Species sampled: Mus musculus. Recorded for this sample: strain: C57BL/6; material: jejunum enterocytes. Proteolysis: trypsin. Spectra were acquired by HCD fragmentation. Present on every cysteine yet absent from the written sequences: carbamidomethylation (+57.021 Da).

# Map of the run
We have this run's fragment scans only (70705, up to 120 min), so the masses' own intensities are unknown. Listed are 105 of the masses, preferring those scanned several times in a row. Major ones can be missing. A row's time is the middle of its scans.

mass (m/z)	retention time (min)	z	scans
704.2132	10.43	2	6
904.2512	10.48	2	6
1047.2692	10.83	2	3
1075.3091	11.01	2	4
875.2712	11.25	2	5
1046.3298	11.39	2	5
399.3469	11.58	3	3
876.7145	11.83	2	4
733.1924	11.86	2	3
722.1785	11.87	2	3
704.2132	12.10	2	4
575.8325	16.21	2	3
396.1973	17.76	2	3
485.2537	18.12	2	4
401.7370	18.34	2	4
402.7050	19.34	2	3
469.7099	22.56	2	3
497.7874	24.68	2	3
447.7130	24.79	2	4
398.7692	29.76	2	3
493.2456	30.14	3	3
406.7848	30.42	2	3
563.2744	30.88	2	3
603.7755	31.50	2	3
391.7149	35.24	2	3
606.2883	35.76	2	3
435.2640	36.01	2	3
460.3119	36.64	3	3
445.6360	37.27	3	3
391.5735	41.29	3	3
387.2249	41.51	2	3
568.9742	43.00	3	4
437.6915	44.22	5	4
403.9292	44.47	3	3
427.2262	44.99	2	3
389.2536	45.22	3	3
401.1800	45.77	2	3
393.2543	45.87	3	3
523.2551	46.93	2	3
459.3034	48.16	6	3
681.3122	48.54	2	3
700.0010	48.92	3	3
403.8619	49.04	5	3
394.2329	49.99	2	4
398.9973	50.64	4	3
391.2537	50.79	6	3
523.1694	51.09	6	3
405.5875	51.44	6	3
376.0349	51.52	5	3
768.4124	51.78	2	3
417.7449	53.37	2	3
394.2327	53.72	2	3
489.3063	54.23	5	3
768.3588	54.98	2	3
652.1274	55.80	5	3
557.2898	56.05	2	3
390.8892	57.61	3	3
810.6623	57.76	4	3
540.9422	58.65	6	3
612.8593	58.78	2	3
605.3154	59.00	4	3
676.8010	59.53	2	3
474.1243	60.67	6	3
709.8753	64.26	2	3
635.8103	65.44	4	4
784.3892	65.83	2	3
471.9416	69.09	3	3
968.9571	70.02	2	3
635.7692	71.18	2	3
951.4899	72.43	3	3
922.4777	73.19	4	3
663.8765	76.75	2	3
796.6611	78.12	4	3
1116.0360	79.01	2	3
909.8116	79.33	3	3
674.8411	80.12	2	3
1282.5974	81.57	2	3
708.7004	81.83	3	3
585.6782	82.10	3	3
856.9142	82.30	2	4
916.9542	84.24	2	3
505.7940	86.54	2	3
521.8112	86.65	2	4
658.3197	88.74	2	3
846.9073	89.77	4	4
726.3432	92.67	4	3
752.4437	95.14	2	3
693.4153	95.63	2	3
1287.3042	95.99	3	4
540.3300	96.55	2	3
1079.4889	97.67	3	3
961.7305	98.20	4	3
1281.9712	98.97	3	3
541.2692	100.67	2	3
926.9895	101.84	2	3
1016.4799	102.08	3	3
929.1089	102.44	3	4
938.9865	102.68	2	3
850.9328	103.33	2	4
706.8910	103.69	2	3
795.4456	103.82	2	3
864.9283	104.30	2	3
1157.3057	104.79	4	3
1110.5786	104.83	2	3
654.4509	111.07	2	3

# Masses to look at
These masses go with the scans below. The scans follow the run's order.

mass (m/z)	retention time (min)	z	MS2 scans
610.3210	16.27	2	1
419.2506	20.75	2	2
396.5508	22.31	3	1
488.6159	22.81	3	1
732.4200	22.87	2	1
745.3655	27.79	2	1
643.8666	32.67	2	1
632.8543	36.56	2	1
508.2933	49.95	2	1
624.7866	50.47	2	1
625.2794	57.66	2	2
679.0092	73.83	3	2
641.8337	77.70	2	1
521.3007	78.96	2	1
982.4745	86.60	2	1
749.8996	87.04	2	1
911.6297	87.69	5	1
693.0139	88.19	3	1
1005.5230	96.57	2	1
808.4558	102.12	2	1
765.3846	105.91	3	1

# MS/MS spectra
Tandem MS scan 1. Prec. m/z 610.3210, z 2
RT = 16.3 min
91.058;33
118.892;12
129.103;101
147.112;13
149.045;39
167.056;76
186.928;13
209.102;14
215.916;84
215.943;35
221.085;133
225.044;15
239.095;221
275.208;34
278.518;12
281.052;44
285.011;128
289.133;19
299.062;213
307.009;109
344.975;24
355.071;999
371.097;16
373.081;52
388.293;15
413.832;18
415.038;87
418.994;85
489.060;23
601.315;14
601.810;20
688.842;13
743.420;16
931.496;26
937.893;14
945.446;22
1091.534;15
Fragment assignments: 129.103 [y1-H2O+] | 147.112 [y1+] | 275.208 [y2+] | 289.133 [b2+] | 388.293 [y3+] | 601.315 [p-H2O++] | 601.810 [p-NH3++] | 743.420 [y6+] | 931.496 [y8+] | 945.446 [b8+] | 1091.534 [y9+]
Potential peptides:
1. KCSTPEEIKK (high, 90%)

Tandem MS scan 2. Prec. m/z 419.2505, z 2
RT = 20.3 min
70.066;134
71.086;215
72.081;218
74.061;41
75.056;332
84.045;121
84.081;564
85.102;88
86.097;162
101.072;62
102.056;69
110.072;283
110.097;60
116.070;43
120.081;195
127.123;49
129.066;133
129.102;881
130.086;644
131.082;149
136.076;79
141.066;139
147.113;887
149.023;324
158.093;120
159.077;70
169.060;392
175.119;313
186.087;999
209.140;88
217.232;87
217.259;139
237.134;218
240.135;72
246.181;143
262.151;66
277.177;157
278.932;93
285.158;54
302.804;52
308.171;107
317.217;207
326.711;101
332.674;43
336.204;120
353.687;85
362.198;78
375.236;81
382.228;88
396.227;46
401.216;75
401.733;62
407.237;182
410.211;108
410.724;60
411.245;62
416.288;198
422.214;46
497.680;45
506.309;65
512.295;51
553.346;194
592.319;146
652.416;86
Fragment assignments: 72.081 [immonium V] | 84.045 [immonium Q-NH3] | 84.081 [immonium K-NH3] | 101.072 [immonium Q] | 110.072 [immonium H] | 129.102 [y1-H2O+] | 130.086 [y1-NH3+] | 147.113 [y1+] | 158.093 [a2+] | 169.060 [b2-NH3+] | 186.087 [b2+] | 209.140 [int VH-CO] | 237.134 [int VH] | 246.181 [y2+] | 277.177 [y5++] | 285.158 [b3+] | 308.171 [int HVA] | 317.217 [y3+] | 326.711 [y6++] | 336.204 [int VHV] | 382.228 [y7-NH3++] | 407.237 [int VHVA] | 416.288 [y4+] | 422.214 [b4+] | 553.346 [y5+] | 592.319 [b6+] | 652.416 [y6+]
Potential peptides:
1. GQVHVAVK (very high, 99%)

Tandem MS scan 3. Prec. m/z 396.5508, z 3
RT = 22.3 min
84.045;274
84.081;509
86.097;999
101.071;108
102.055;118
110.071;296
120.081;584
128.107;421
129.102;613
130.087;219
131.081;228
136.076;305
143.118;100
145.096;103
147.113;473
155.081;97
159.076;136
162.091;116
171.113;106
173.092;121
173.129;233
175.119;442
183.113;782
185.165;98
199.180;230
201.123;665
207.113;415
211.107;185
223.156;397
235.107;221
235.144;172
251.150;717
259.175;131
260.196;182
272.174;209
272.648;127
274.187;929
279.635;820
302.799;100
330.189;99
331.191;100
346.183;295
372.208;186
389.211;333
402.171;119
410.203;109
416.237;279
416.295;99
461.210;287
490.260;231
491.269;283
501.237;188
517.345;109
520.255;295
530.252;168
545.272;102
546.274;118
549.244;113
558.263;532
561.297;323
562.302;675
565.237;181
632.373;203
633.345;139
Fragment assignments: 84.045 [immonium E-H2O] | 84.081 [immonium K-NH3] | 86.097 [immonium L/I] | 101.071 [a1+] | 102.055 [immonium E] | 129.102 [y1-H2O+] | 130.087 [y1-NH3+] | 147.113 [y1+] | 259.175 [y4++] | 372.208 [y6-NH3++] | 410.203 [b4-H2O+] | 416.237 [y7++] | 416.295 [y3+] | 517.345 [y4+] | 632.373 [y5+]
Potential peptides:
1. QEVAQDTLRK (very high, 98%)

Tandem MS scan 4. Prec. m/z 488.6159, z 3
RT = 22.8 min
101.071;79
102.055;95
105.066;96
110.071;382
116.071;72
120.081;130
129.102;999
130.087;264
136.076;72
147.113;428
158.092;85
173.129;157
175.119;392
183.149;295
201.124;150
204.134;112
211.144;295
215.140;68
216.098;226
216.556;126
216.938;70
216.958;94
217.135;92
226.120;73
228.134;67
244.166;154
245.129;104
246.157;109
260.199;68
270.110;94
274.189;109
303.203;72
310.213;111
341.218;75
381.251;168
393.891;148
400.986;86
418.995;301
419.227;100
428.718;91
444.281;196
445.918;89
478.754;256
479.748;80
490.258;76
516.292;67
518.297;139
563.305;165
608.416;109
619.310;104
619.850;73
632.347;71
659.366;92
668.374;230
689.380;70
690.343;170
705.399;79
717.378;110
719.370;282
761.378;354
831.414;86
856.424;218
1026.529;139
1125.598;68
Fragment assignments: 101.071 [immonium Q] | 105.066 [b2-NH3++] | 110.071 [immonium H] | 129.102 [y1-H2O+] | 130.087 [y1-NH3+] | 147.113 [y1+] | 211.144 [b4-NH3++] | 310.213 [int PLV] | 381.251 [int PLVA] | 419.227 [y4+] | 428.718 [y8++] | 445.918 [y13+++] | 518.297 [y5+] | 563.305 [y11++] | 608.416 [b6+] | 619.850 [y12++] | 632.347 [y6+] | 659.366 [b13++] | 668.374 [y13++] | 719.370 [y7+] | 856.424 [y8+] | 1026.529 [y10+] | 1125.598 [y11+]
Potential peptides:
1. KPLVAVHSNVSGQK (very high, 99%)

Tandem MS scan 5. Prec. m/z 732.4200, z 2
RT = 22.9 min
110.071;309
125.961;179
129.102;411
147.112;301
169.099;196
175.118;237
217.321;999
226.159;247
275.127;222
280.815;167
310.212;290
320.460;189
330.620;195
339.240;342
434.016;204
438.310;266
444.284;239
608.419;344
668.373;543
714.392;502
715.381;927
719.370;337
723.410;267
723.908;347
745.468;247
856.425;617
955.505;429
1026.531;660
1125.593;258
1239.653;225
Same neutral mass as scan 4, at another charge and at about the same time. The peaks in common include scan 4's b6+, y1+, y7+, y8+, y10+, y11+ and y13++.
Fragment assignments: 110.071 [immonium H] | 129.102 [y1-H2O+] | 147.112 [y1+] | 226.159 [b2+] | 310.212 [int PLV] | 339.240 [b3+] | 438.310 [b4+] | 608.419 [b6+] | 668.373 [y13++] | 719.370 [y7+] | 723.410 [p-H2O++] | 723.908 [p-NH3++] | 745.468 [b7+] | 856.425 [y8+] | 955.505 [y9+] | 1026.531 [y10+] | 1125.593 [y11+]
Potential peptides:
1. KPLVAVHSNVSGQK (very high, 99%)

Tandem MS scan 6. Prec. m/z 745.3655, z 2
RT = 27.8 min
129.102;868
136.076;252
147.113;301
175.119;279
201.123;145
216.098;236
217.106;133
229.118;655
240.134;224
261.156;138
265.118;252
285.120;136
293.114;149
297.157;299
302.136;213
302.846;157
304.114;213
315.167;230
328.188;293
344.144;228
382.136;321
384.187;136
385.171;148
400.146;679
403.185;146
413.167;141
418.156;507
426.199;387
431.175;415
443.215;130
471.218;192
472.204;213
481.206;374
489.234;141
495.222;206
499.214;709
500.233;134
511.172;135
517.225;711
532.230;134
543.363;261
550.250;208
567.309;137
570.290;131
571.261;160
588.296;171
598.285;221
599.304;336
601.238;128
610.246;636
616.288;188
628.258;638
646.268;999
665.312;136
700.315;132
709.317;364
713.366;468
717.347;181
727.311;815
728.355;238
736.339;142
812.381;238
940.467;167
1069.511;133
Fragment assignments: 129.102 [y1-H2O+] | 136.076 [immonium Y] | 147.113 [y1+] | 265.118 [a2+] | 293.114 [b2+] | 532.230 [b4-H2O+] | 550.250 [b4+] | 567.309 [y9-CH4SO++] | 599.304 [y9++] | 665.312 [y5+] | 713.366 [p-CH4SO++] | 812.381 [y6+] | 940.467 [y7+] | 1069.511 [y8+]
Potential peptides:
1. YEKEKFEEM[Oxidation]IK (high, 90%)

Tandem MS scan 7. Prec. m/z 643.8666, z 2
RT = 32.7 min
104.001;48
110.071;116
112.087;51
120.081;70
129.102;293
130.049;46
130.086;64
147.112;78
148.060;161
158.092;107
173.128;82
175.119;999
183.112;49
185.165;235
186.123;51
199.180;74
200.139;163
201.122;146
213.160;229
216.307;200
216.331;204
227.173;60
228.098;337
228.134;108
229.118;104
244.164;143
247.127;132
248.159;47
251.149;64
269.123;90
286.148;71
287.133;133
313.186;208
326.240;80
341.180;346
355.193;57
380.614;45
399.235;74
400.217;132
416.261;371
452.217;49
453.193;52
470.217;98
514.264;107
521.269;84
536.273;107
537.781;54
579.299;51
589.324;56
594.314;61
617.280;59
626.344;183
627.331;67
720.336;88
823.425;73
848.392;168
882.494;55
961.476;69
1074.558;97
Fragment assignments: 112.087 [immonium R-NH3] | 130.086 [y1-NH3+] | 147.112 [y1+] | 185.165 [a2+] | 213.160 [b2+] | 326.240 [b3+] | 537.781 [y9++] | 720.336 [y6+] | 848.392 [y7+] | 961.476 [y8+] | 1074.558 [y9+]
Potential peptides:
1. VIIIQACRGEK (very high, 99%)

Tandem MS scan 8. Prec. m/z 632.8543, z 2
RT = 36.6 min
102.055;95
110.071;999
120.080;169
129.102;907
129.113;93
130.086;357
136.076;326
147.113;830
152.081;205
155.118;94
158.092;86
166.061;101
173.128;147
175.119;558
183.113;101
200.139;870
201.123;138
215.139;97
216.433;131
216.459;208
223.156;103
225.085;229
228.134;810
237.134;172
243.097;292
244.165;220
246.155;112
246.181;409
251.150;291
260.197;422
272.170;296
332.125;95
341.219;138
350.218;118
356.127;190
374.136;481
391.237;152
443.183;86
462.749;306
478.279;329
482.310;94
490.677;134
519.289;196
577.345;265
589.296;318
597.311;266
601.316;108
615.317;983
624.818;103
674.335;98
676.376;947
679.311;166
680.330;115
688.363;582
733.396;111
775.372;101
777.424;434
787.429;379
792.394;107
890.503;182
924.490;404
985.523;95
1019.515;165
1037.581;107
Fragment assignments: 110.071 [immonium H] | 129.102 [y1-H2O+] | 130.086 [y1-NH3+] | 147.113 [y1+] | 200.139 [a2+] | 223.156 [int IH-CO] | 228.134 [b2+] | 237.134 [int HV] | 246.181 [y2+] | 251.150 [int IH] | 341.219 [b3+] | 350.218 [int IHV] | 462.749 [y9++] | 478.279 [b4+] | 519.289 [y10++] | 577.345 [b5+] | 589.296 [y6+] | 688.363 [y7+] | 787.429 [y8+] | 924.490 [y9+] | 1019.515 [b10+] | 1037.581 [y10+]
Potential peptides:
1. NIIHVVGGNDVK (very high, 99%)

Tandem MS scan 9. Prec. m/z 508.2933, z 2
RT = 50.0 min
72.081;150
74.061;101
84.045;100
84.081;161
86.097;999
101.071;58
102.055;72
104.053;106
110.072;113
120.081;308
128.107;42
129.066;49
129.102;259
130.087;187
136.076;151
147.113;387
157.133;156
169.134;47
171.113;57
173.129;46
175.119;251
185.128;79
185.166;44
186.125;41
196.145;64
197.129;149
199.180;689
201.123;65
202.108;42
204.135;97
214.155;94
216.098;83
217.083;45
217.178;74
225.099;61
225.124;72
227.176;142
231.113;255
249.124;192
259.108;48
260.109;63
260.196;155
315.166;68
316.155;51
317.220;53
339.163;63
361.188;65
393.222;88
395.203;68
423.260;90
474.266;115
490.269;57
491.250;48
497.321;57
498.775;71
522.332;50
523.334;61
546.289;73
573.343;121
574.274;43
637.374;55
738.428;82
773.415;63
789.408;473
Fragment assignments: 72.081 [immonium V] | 84.045 [immonium E-H2O] | 86.097 [immonium L/I] | 102.055 [immonium E] | 175.119 [y1+] | 199.180 [a2+] | 227.176 [b2+] | 361.188 [y3+] | 395.203 [y7++] | 474.266 [y4+] | 573.343 [y5+] | 789.408 [y7+]
Potential peptides:
1. LISEVIGER (very high, 99%)

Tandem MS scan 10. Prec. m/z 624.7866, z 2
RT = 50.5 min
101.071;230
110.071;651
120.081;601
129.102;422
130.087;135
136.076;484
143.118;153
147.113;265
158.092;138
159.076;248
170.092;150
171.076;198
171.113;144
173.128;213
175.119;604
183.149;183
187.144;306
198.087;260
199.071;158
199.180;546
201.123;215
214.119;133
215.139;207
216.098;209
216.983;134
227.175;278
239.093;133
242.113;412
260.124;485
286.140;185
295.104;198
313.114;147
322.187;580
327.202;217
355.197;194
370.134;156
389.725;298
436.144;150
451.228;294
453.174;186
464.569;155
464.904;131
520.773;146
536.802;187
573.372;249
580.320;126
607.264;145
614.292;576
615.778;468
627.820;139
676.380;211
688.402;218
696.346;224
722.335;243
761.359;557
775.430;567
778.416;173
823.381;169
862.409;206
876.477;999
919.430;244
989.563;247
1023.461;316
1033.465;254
Fragment assignments: 101.071 [a1+] | 120.081 [immonium F] | 136.076 [immonium Y] | 158.092 [y1-NH3+] | 175.119 [y1+] | 198.087 [b2-H2O+] | 199.071 [b2-NH3+] | 216.098 [b2+] | 313.114 [b3-NH3+] | 322.187 [y2+] | 370.134 [b4-NH3+] | 451.228 [y3+] | 614.292 [y4+] | 615.778 [p-H2O++] | 761.359 [y5+] | 862.409 [y6+] | 919.430 [y7+] | 1033.465 [y8+]
Potential peptides:
1. QSNGTFYEFR (very high, 99%)

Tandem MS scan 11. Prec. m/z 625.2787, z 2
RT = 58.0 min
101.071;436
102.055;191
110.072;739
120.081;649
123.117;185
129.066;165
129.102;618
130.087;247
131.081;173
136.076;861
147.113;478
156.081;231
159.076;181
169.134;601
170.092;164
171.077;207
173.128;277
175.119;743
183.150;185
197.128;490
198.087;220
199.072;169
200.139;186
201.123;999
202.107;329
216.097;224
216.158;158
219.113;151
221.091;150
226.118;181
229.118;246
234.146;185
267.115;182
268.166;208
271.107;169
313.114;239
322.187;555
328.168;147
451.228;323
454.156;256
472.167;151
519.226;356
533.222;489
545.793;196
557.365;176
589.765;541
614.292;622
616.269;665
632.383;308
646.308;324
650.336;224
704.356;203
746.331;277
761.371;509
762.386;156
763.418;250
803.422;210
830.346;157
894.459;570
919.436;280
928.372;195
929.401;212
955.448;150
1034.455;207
Compared with scan 10, the neutral mass is about 0.98 Da heavier. Shared peaks include that scan's b2+, y1+, y2+, y3+, y4+ and y7+. Moved by the same mass: that scan's y8+ to 1034.455.
Fragment assignments: 101.071 [a1+] | 102.055 [immonium E] | 120.081 [immonium F] | 136.076 [immonium Y] | 175.119 [y1+] | 198.087 [b2-H2O+] | 199.072 [b2-NH3+] | 216.097 [b2+] | 313.114 [b3-H2O+] | 322.187 [y2+] | 451.228 [y3+] | 472.167 [b5-NH3+] | 614.292 [y4+] | 616.269 [p-H2O++] | 919.436 [y7+] | 928.372 [b8+] | 1034.455 [y8+]
Potential peptides:
1. QSN[Deamidated]GTFYEFR (very high, 99%)

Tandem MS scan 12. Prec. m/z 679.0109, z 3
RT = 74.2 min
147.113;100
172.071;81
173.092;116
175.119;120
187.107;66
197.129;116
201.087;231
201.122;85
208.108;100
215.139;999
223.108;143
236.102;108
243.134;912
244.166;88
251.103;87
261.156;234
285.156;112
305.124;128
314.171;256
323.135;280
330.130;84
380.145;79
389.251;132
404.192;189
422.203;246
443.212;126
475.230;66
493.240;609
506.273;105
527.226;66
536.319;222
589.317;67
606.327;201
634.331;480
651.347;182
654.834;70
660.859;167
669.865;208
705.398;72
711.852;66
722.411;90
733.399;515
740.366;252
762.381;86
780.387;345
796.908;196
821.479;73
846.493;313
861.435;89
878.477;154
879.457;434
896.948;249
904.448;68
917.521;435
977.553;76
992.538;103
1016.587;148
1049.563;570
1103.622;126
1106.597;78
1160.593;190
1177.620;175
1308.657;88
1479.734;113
Fragment assignments: 147.113 [y1+] | 172.071 [int GN] | 173.092 [int EA-CO] | 201.087 [int EA] | 215.139 [a2+] | 243.134 [b2+] | 261.156 [y2+] | 285.156 [int LGN] | 314.171 [b3+] | 330.130 [int EAE] | 389.251 [y3+] | 443.212 [b4+] | 536.319 [y4+] | 589.317 [y10++] | 651.347 [y5+] | 654.834 [y11++] | 711.852 [y12++] | 740.366 [y13++] | 762.381 [y6-H2O+] | 780.387 [y6+] | 796.908 [y14++] | 861.435 [y15++] | 879.457 [y7+] | 896.948 [y16++] | 992.538 [y8+] | 1049.563 [y9+] | 1160.593 [y10-NH3+] | 1177.620 [y10+] | 1308.657 [y11+] | 1479.734 [y13+]
Potential peptides:
1. LEAELGNMQGLVEDFKNK (very high, 99%)

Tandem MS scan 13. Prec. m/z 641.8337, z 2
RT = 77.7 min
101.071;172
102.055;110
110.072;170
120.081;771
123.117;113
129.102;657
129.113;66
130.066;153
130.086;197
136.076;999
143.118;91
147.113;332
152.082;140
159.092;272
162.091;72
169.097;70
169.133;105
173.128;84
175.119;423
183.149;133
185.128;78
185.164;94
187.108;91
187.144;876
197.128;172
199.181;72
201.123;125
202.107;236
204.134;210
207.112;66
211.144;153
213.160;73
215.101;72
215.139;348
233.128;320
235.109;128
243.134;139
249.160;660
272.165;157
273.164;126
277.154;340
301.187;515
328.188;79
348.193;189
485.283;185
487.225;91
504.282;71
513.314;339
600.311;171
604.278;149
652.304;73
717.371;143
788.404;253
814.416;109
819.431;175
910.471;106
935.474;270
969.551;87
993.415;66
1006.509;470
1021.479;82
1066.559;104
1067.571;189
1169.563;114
Fragment assignments: 102.055 [immonium E] | 120.081 [immonium F] | 129.113 [immonium R] | 136.076 [immonium Y] | 159.092 [immonium W] | 175.119 [y1+] | 249.160 [a2+] | 277.154 [b2+] | 348.193 [b3+] | 604.278 [y4+] | 717.371 [y5+] | 788.404 [y6+] | 935.474 [y7+] | 1006.509 [y8+] | 1169.563 [y9+]
Potential peptides:
1. IYAFALNWER (very high, 99%)

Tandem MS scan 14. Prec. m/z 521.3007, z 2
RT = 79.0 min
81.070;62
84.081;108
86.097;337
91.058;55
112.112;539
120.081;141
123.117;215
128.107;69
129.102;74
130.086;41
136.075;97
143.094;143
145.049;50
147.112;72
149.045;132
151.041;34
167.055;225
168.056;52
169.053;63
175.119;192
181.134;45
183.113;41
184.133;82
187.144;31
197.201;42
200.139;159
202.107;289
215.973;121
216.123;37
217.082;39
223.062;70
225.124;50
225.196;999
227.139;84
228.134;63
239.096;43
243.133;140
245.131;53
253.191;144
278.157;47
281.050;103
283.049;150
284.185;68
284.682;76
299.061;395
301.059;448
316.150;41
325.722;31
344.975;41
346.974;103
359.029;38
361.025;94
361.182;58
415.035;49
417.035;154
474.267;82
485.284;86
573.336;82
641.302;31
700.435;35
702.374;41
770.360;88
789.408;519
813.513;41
Against scan 9, this peptide measures about 26.01 Da heavier. Recurring here: scan 9's y1+, y3+, y4+, y5+ and y7+. Shifted by that mass: scan 9's b2+ to 253.191.
Fragment assignments: 86.097 [immonium L/I] | 112.112 [a1+] | 175.119 [y1+] | 225.196 [a2+] | 253.191 [b2+] | 316.150 [int SEV] | 361.182 [y3+] | 474.267 [y4+] | 573.336 [y5+] | 702.374 [y6+] | 789.408 [y7+]
Potential peptides:
1. [Delta:H(2)C(2)]-LISEVIGER (moderate, 80%)

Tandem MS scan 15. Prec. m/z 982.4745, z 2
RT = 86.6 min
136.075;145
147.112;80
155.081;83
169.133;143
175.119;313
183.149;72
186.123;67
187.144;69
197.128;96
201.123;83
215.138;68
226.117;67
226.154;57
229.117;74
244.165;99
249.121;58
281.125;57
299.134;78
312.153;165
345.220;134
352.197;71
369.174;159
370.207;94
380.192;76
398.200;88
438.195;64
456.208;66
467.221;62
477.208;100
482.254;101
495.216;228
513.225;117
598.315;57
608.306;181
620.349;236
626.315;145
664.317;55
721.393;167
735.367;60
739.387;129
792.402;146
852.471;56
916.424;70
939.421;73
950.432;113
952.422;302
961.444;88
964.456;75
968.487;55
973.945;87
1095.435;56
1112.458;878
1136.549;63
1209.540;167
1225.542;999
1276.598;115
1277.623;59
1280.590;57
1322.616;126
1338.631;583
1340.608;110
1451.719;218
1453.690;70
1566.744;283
Fragment assignments: 155.081 [int GP] | 169.133 [int PV-CO] | 175.119 [y1+] | 197.128 [int PV] | 201.123 [int DL-CO] | 229.117 [int DL] | 281.125 [b4-H2O+] | 299.134 [b4+] | 312.153 [int PVD] | 345.220 [y3+] | 369.174 [int GPVD] | 370.207 [a5+] | 380.192 [b5-H2O+] | 398.200 [b5+] | 495.216 [b6-H2O+] | 513.225 [b6+] | 598.315 [a7+] | 608.306 [b7-H2O+] | 620.349 [y5+] | 626.315 [b7+] | 721.393 [b8-H2O+] | 735.367 [y6+] | 739.387 [b8+] | 792.402 [y7+] | 852.471 [b9+] | 952.422 [y8+] | 973.945 [p-NH3++] | 1095.435 [y9-NH3+] | 1112.458 [y9+] | 1225.542 [y10+] | 1338.631 [y11+] | 1451.719 [y12+] | 1566.744 [y13+]
Potential peptides:
1. GSGPVDLLLCCGDFQAVR (very high, 99%)

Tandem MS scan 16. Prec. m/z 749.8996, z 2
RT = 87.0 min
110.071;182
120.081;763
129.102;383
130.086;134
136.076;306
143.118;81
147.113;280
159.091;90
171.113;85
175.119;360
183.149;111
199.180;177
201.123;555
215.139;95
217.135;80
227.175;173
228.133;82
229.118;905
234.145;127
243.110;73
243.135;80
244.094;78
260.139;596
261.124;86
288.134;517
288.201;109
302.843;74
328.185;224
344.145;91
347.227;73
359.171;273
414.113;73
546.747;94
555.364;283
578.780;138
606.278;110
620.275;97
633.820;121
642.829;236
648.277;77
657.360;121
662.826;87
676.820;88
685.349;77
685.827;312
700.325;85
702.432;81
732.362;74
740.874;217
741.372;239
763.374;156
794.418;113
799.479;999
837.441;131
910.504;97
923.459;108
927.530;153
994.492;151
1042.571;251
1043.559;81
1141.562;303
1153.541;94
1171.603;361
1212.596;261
Fragment assignments: 120.081 [immonium F] | 143.118 [int GL-CO] | 171.113 [int GL] | 175.119 [y1+] | 199.180 [int LL-CO] | 201.123 [a2+] | 227.175 [int LL] | 229.118 [b2+] | 244.094 [int DQ] | 288.201 [y2+] | 328.185 [b3+] | 344.145 [int VED] | 555.364 [y5+] | 700.325 [b6+] | 702.432 [y6+] | 741.372 [p-NH3++] | 799.479 [y7+] | 910.504 [y8-NH3+] | 927.530 [y8+] | 1042.571 [y9+] | 1171.603 [y10+]
Potential peptides:
1. DLVEDQPFPGLLR (very high, 99%)

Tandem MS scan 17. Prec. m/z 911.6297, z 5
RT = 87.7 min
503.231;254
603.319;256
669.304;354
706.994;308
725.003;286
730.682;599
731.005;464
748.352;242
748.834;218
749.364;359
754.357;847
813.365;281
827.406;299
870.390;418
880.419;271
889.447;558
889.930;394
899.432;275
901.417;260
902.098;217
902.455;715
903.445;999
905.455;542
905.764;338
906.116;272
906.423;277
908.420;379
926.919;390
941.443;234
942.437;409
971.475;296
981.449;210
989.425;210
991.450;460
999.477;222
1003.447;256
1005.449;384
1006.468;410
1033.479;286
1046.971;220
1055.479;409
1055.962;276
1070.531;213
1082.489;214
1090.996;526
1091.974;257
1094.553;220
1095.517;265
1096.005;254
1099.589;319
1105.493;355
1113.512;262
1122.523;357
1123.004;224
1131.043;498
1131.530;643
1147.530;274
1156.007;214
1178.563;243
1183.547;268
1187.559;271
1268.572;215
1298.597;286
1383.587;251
Fragment assignments: -
Potential peptides: no peptide assigned

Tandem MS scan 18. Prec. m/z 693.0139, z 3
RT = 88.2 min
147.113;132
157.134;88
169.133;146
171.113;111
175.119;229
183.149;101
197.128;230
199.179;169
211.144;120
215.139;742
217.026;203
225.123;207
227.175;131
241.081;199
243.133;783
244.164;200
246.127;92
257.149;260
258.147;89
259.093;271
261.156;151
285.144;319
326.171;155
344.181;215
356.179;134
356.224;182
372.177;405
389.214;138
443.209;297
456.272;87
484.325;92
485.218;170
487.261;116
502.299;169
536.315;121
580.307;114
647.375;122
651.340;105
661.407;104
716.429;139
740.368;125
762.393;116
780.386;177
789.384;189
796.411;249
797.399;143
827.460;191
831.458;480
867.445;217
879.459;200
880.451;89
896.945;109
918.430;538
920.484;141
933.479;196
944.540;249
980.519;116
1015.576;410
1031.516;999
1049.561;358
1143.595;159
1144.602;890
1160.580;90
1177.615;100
Against scan 12, the neutral mass is about 42.01 Da heavier. Shared peaks include scan 12's y4+, y5+, y6+, y7+, y9+, y10+, y13++ and y16++. Moved by the same mass: scan 12's b2+ to 285.144, b3+ to 356.179, b4+ to 485.218.
Fragment assignments: 147.113 [y1+] | 257.149 [a2+] | 261.156 [y2+] | 285.144 [b2+] | 326.171 [y5++] | 356.179 [b3+] | 443.209 [int EAEL] | 485.218 [b4+] | 536.315 [y4+] | 580.307 [b5-H2O+] | 651.340 [y5+] | 740.368 [y13++] | 762.393 [y6-H2O+] | 780.386 [y6+] | 879.459 [y7+] | 896.945 [y16++] | 1049.561 [y9+] | 1160.580 [y10-NH3+] | 1177.615 [y10+]
Potential peptides:
1. [Acetyl]-LEAELGNMQGLVEDFKNK (high, 85%)

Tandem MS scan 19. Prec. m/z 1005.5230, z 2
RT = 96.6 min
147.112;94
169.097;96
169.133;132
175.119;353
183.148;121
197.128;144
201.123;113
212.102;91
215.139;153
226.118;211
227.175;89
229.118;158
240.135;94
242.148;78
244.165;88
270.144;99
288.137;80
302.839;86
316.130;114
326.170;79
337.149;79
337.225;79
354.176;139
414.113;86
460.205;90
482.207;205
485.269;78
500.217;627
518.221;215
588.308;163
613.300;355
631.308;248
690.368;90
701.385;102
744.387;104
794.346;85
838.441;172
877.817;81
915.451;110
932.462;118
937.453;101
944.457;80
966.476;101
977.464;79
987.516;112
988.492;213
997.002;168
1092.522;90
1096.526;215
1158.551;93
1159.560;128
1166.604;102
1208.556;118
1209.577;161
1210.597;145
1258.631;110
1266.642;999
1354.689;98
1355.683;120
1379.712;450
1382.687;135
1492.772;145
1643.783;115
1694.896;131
Fragment assignments: 175.119 [y1+] | 197.128 [int TL-H2O] | 201.123 [int LD-CO] | 215.139 [int TL] | 227.175 [int LI] | 229.118 [int LD] | 288.137 [a2+] | 316.130 [b2+] | 500.217 [b4-H2O+] | 518.221 [b4+] | 588.308 [y5+] | 613.300 [b5-H2O+] | 631.308 [b5+] | 690.368 [y12++] | 701.385 [y6+] | 744.387 [b6+] | 838.441 [y7+] | 997.002 [p-NH3++] | 1096.526 [y9+] | 1266.642 [y11+] | 1379.712 [y12+] | 1492.772 [y13+] | 1694.896 [y15+]
Potential peptides:
1. [Acetyl]-ICTTLIGLEEHLNALDR (high, 90%)

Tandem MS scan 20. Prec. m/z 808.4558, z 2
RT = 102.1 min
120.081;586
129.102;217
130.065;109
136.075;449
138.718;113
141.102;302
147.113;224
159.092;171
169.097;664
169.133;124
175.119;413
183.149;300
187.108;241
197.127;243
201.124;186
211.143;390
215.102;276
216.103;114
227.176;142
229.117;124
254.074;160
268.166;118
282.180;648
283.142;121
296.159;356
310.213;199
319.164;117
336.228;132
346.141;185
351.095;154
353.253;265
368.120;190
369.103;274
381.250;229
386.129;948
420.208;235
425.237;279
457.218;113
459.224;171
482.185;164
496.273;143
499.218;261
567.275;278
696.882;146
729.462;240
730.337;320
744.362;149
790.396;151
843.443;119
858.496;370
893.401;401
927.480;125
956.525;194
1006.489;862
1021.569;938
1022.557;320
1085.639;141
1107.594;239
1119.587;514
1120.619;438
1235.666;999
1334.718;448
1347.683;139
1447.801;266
Fragment assignments: 136.075 [immonium Y] | 141.102 [a2+] | 169.097 [b2+] | 175.119 [y1+] | 282.180 [b3+] | 310.213 [int PLV] | 353.253 [a4+] | 381.250 [b4+] | 425.237 [int PLVD] | 496.273 [b5+] | 729.462 [y6+] | 858.496 [y7+] | 1021.569 [y8+] | 1120.619 [y9+] | 1235.666 [y10+] | 1334.718 [y11+] | 1447.801 [y12+]
Potential peptides:
1. APLVDVYELTNLLR (very high, 99%)

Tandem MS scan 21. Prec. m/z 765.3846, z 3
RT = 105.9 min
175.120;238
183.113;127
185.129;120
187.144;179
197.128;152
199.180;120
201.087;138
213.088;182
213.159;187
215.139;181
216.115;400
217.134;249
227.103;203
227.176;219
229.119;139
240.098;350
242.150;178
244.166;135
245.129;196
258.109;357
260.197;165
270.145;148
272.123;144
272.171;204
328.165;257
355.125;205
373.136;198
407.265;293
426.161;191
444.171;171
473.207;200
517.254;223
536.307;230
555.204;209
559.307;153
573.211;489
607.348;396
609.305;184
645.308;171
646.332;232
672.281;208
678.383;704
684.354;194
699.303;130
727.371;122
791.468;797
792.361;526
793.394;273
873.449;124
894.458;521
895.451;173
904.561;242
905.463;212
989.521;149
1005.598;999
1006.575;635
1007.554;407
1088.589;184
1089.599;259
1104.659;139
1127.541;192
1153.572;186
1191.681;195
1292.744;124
Fragment assignments: 185.129 [int LA] | 187.144 [int TL-CO] | 197.128 [int TL-H2O] | 199.180 [int LL-CO] | 201.087 [int AE] | 215.139 [int TL] | 227.176 [int LL] | 229.119 [int EV] | 240.098 [b2-H2O+] | 258.109 [b2+] | 260.197 [y2+] | 272.123 [int VGD] | 355.125 [b3-H2O+] | 373.136 [b3+] | 407.265 [y3+] | 426.161 [b4-H2O+] | 444.171 [b4+] | 536.307 [y4+] | 555.204 [b5-H2O+] | 573.211 [b5+] | 607.348 [y5+] | 672.281 [b6+] | 678.383 [y6+] | 791.468 [y7+] | 904.561 [y8+] | 1005.598 [y9+] | 1104.659 [y10+] | 1191.681 [y11+] | 1292.744 [y12+]
Potential peptides:
1. [Acetyl]-SQDAEVGDGTTSVTLLAAEFLK (high, 85%)

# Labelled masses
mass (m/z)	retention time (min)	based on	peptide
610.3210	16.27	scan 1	KCSTPEEIKK
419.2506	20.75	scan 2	GQVHVAVK
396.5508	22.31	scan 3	QEVAQDTLRK
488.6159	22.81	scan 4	KPLVAVHSNVSGQK
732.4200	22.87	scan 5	KPLVAVHSNVSGQK
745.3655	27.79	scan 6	YEKEKFEEM[Oxidation]IK
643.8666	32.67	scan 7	VIIIQACRGEK
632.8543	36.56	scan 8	NIIHVVGGNDVK
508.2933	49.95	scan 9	LISEVIGER
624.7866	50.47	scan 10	QSNGTFYEFR
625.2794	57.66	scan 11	QSN[Deamidated]GTFYEFR
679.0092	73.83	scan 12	LEAELGNMQGLVEDFKNK
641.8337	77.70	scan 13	IYAFALNWER
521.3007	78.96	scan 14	[Delta:H(2)C(2)]-LISEVIGER (uncertain)
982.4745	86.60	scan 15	GSGPVDLLLCCGDFQAVR
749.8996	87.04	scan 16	DLVEDQPFPGLLR
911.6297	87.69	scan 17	not assigned
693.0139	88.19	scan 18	[Acetyl]-LEAELGNMQGLVEDFKNK
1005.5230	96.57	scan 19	[Acetyl]-ICTTLIGLEEHLNALDR
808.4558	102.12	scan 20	APLVDVYELTNLLR
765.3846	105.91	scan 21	[Acetyl]-SQDAEVGDGTTSVTLLAAEFLK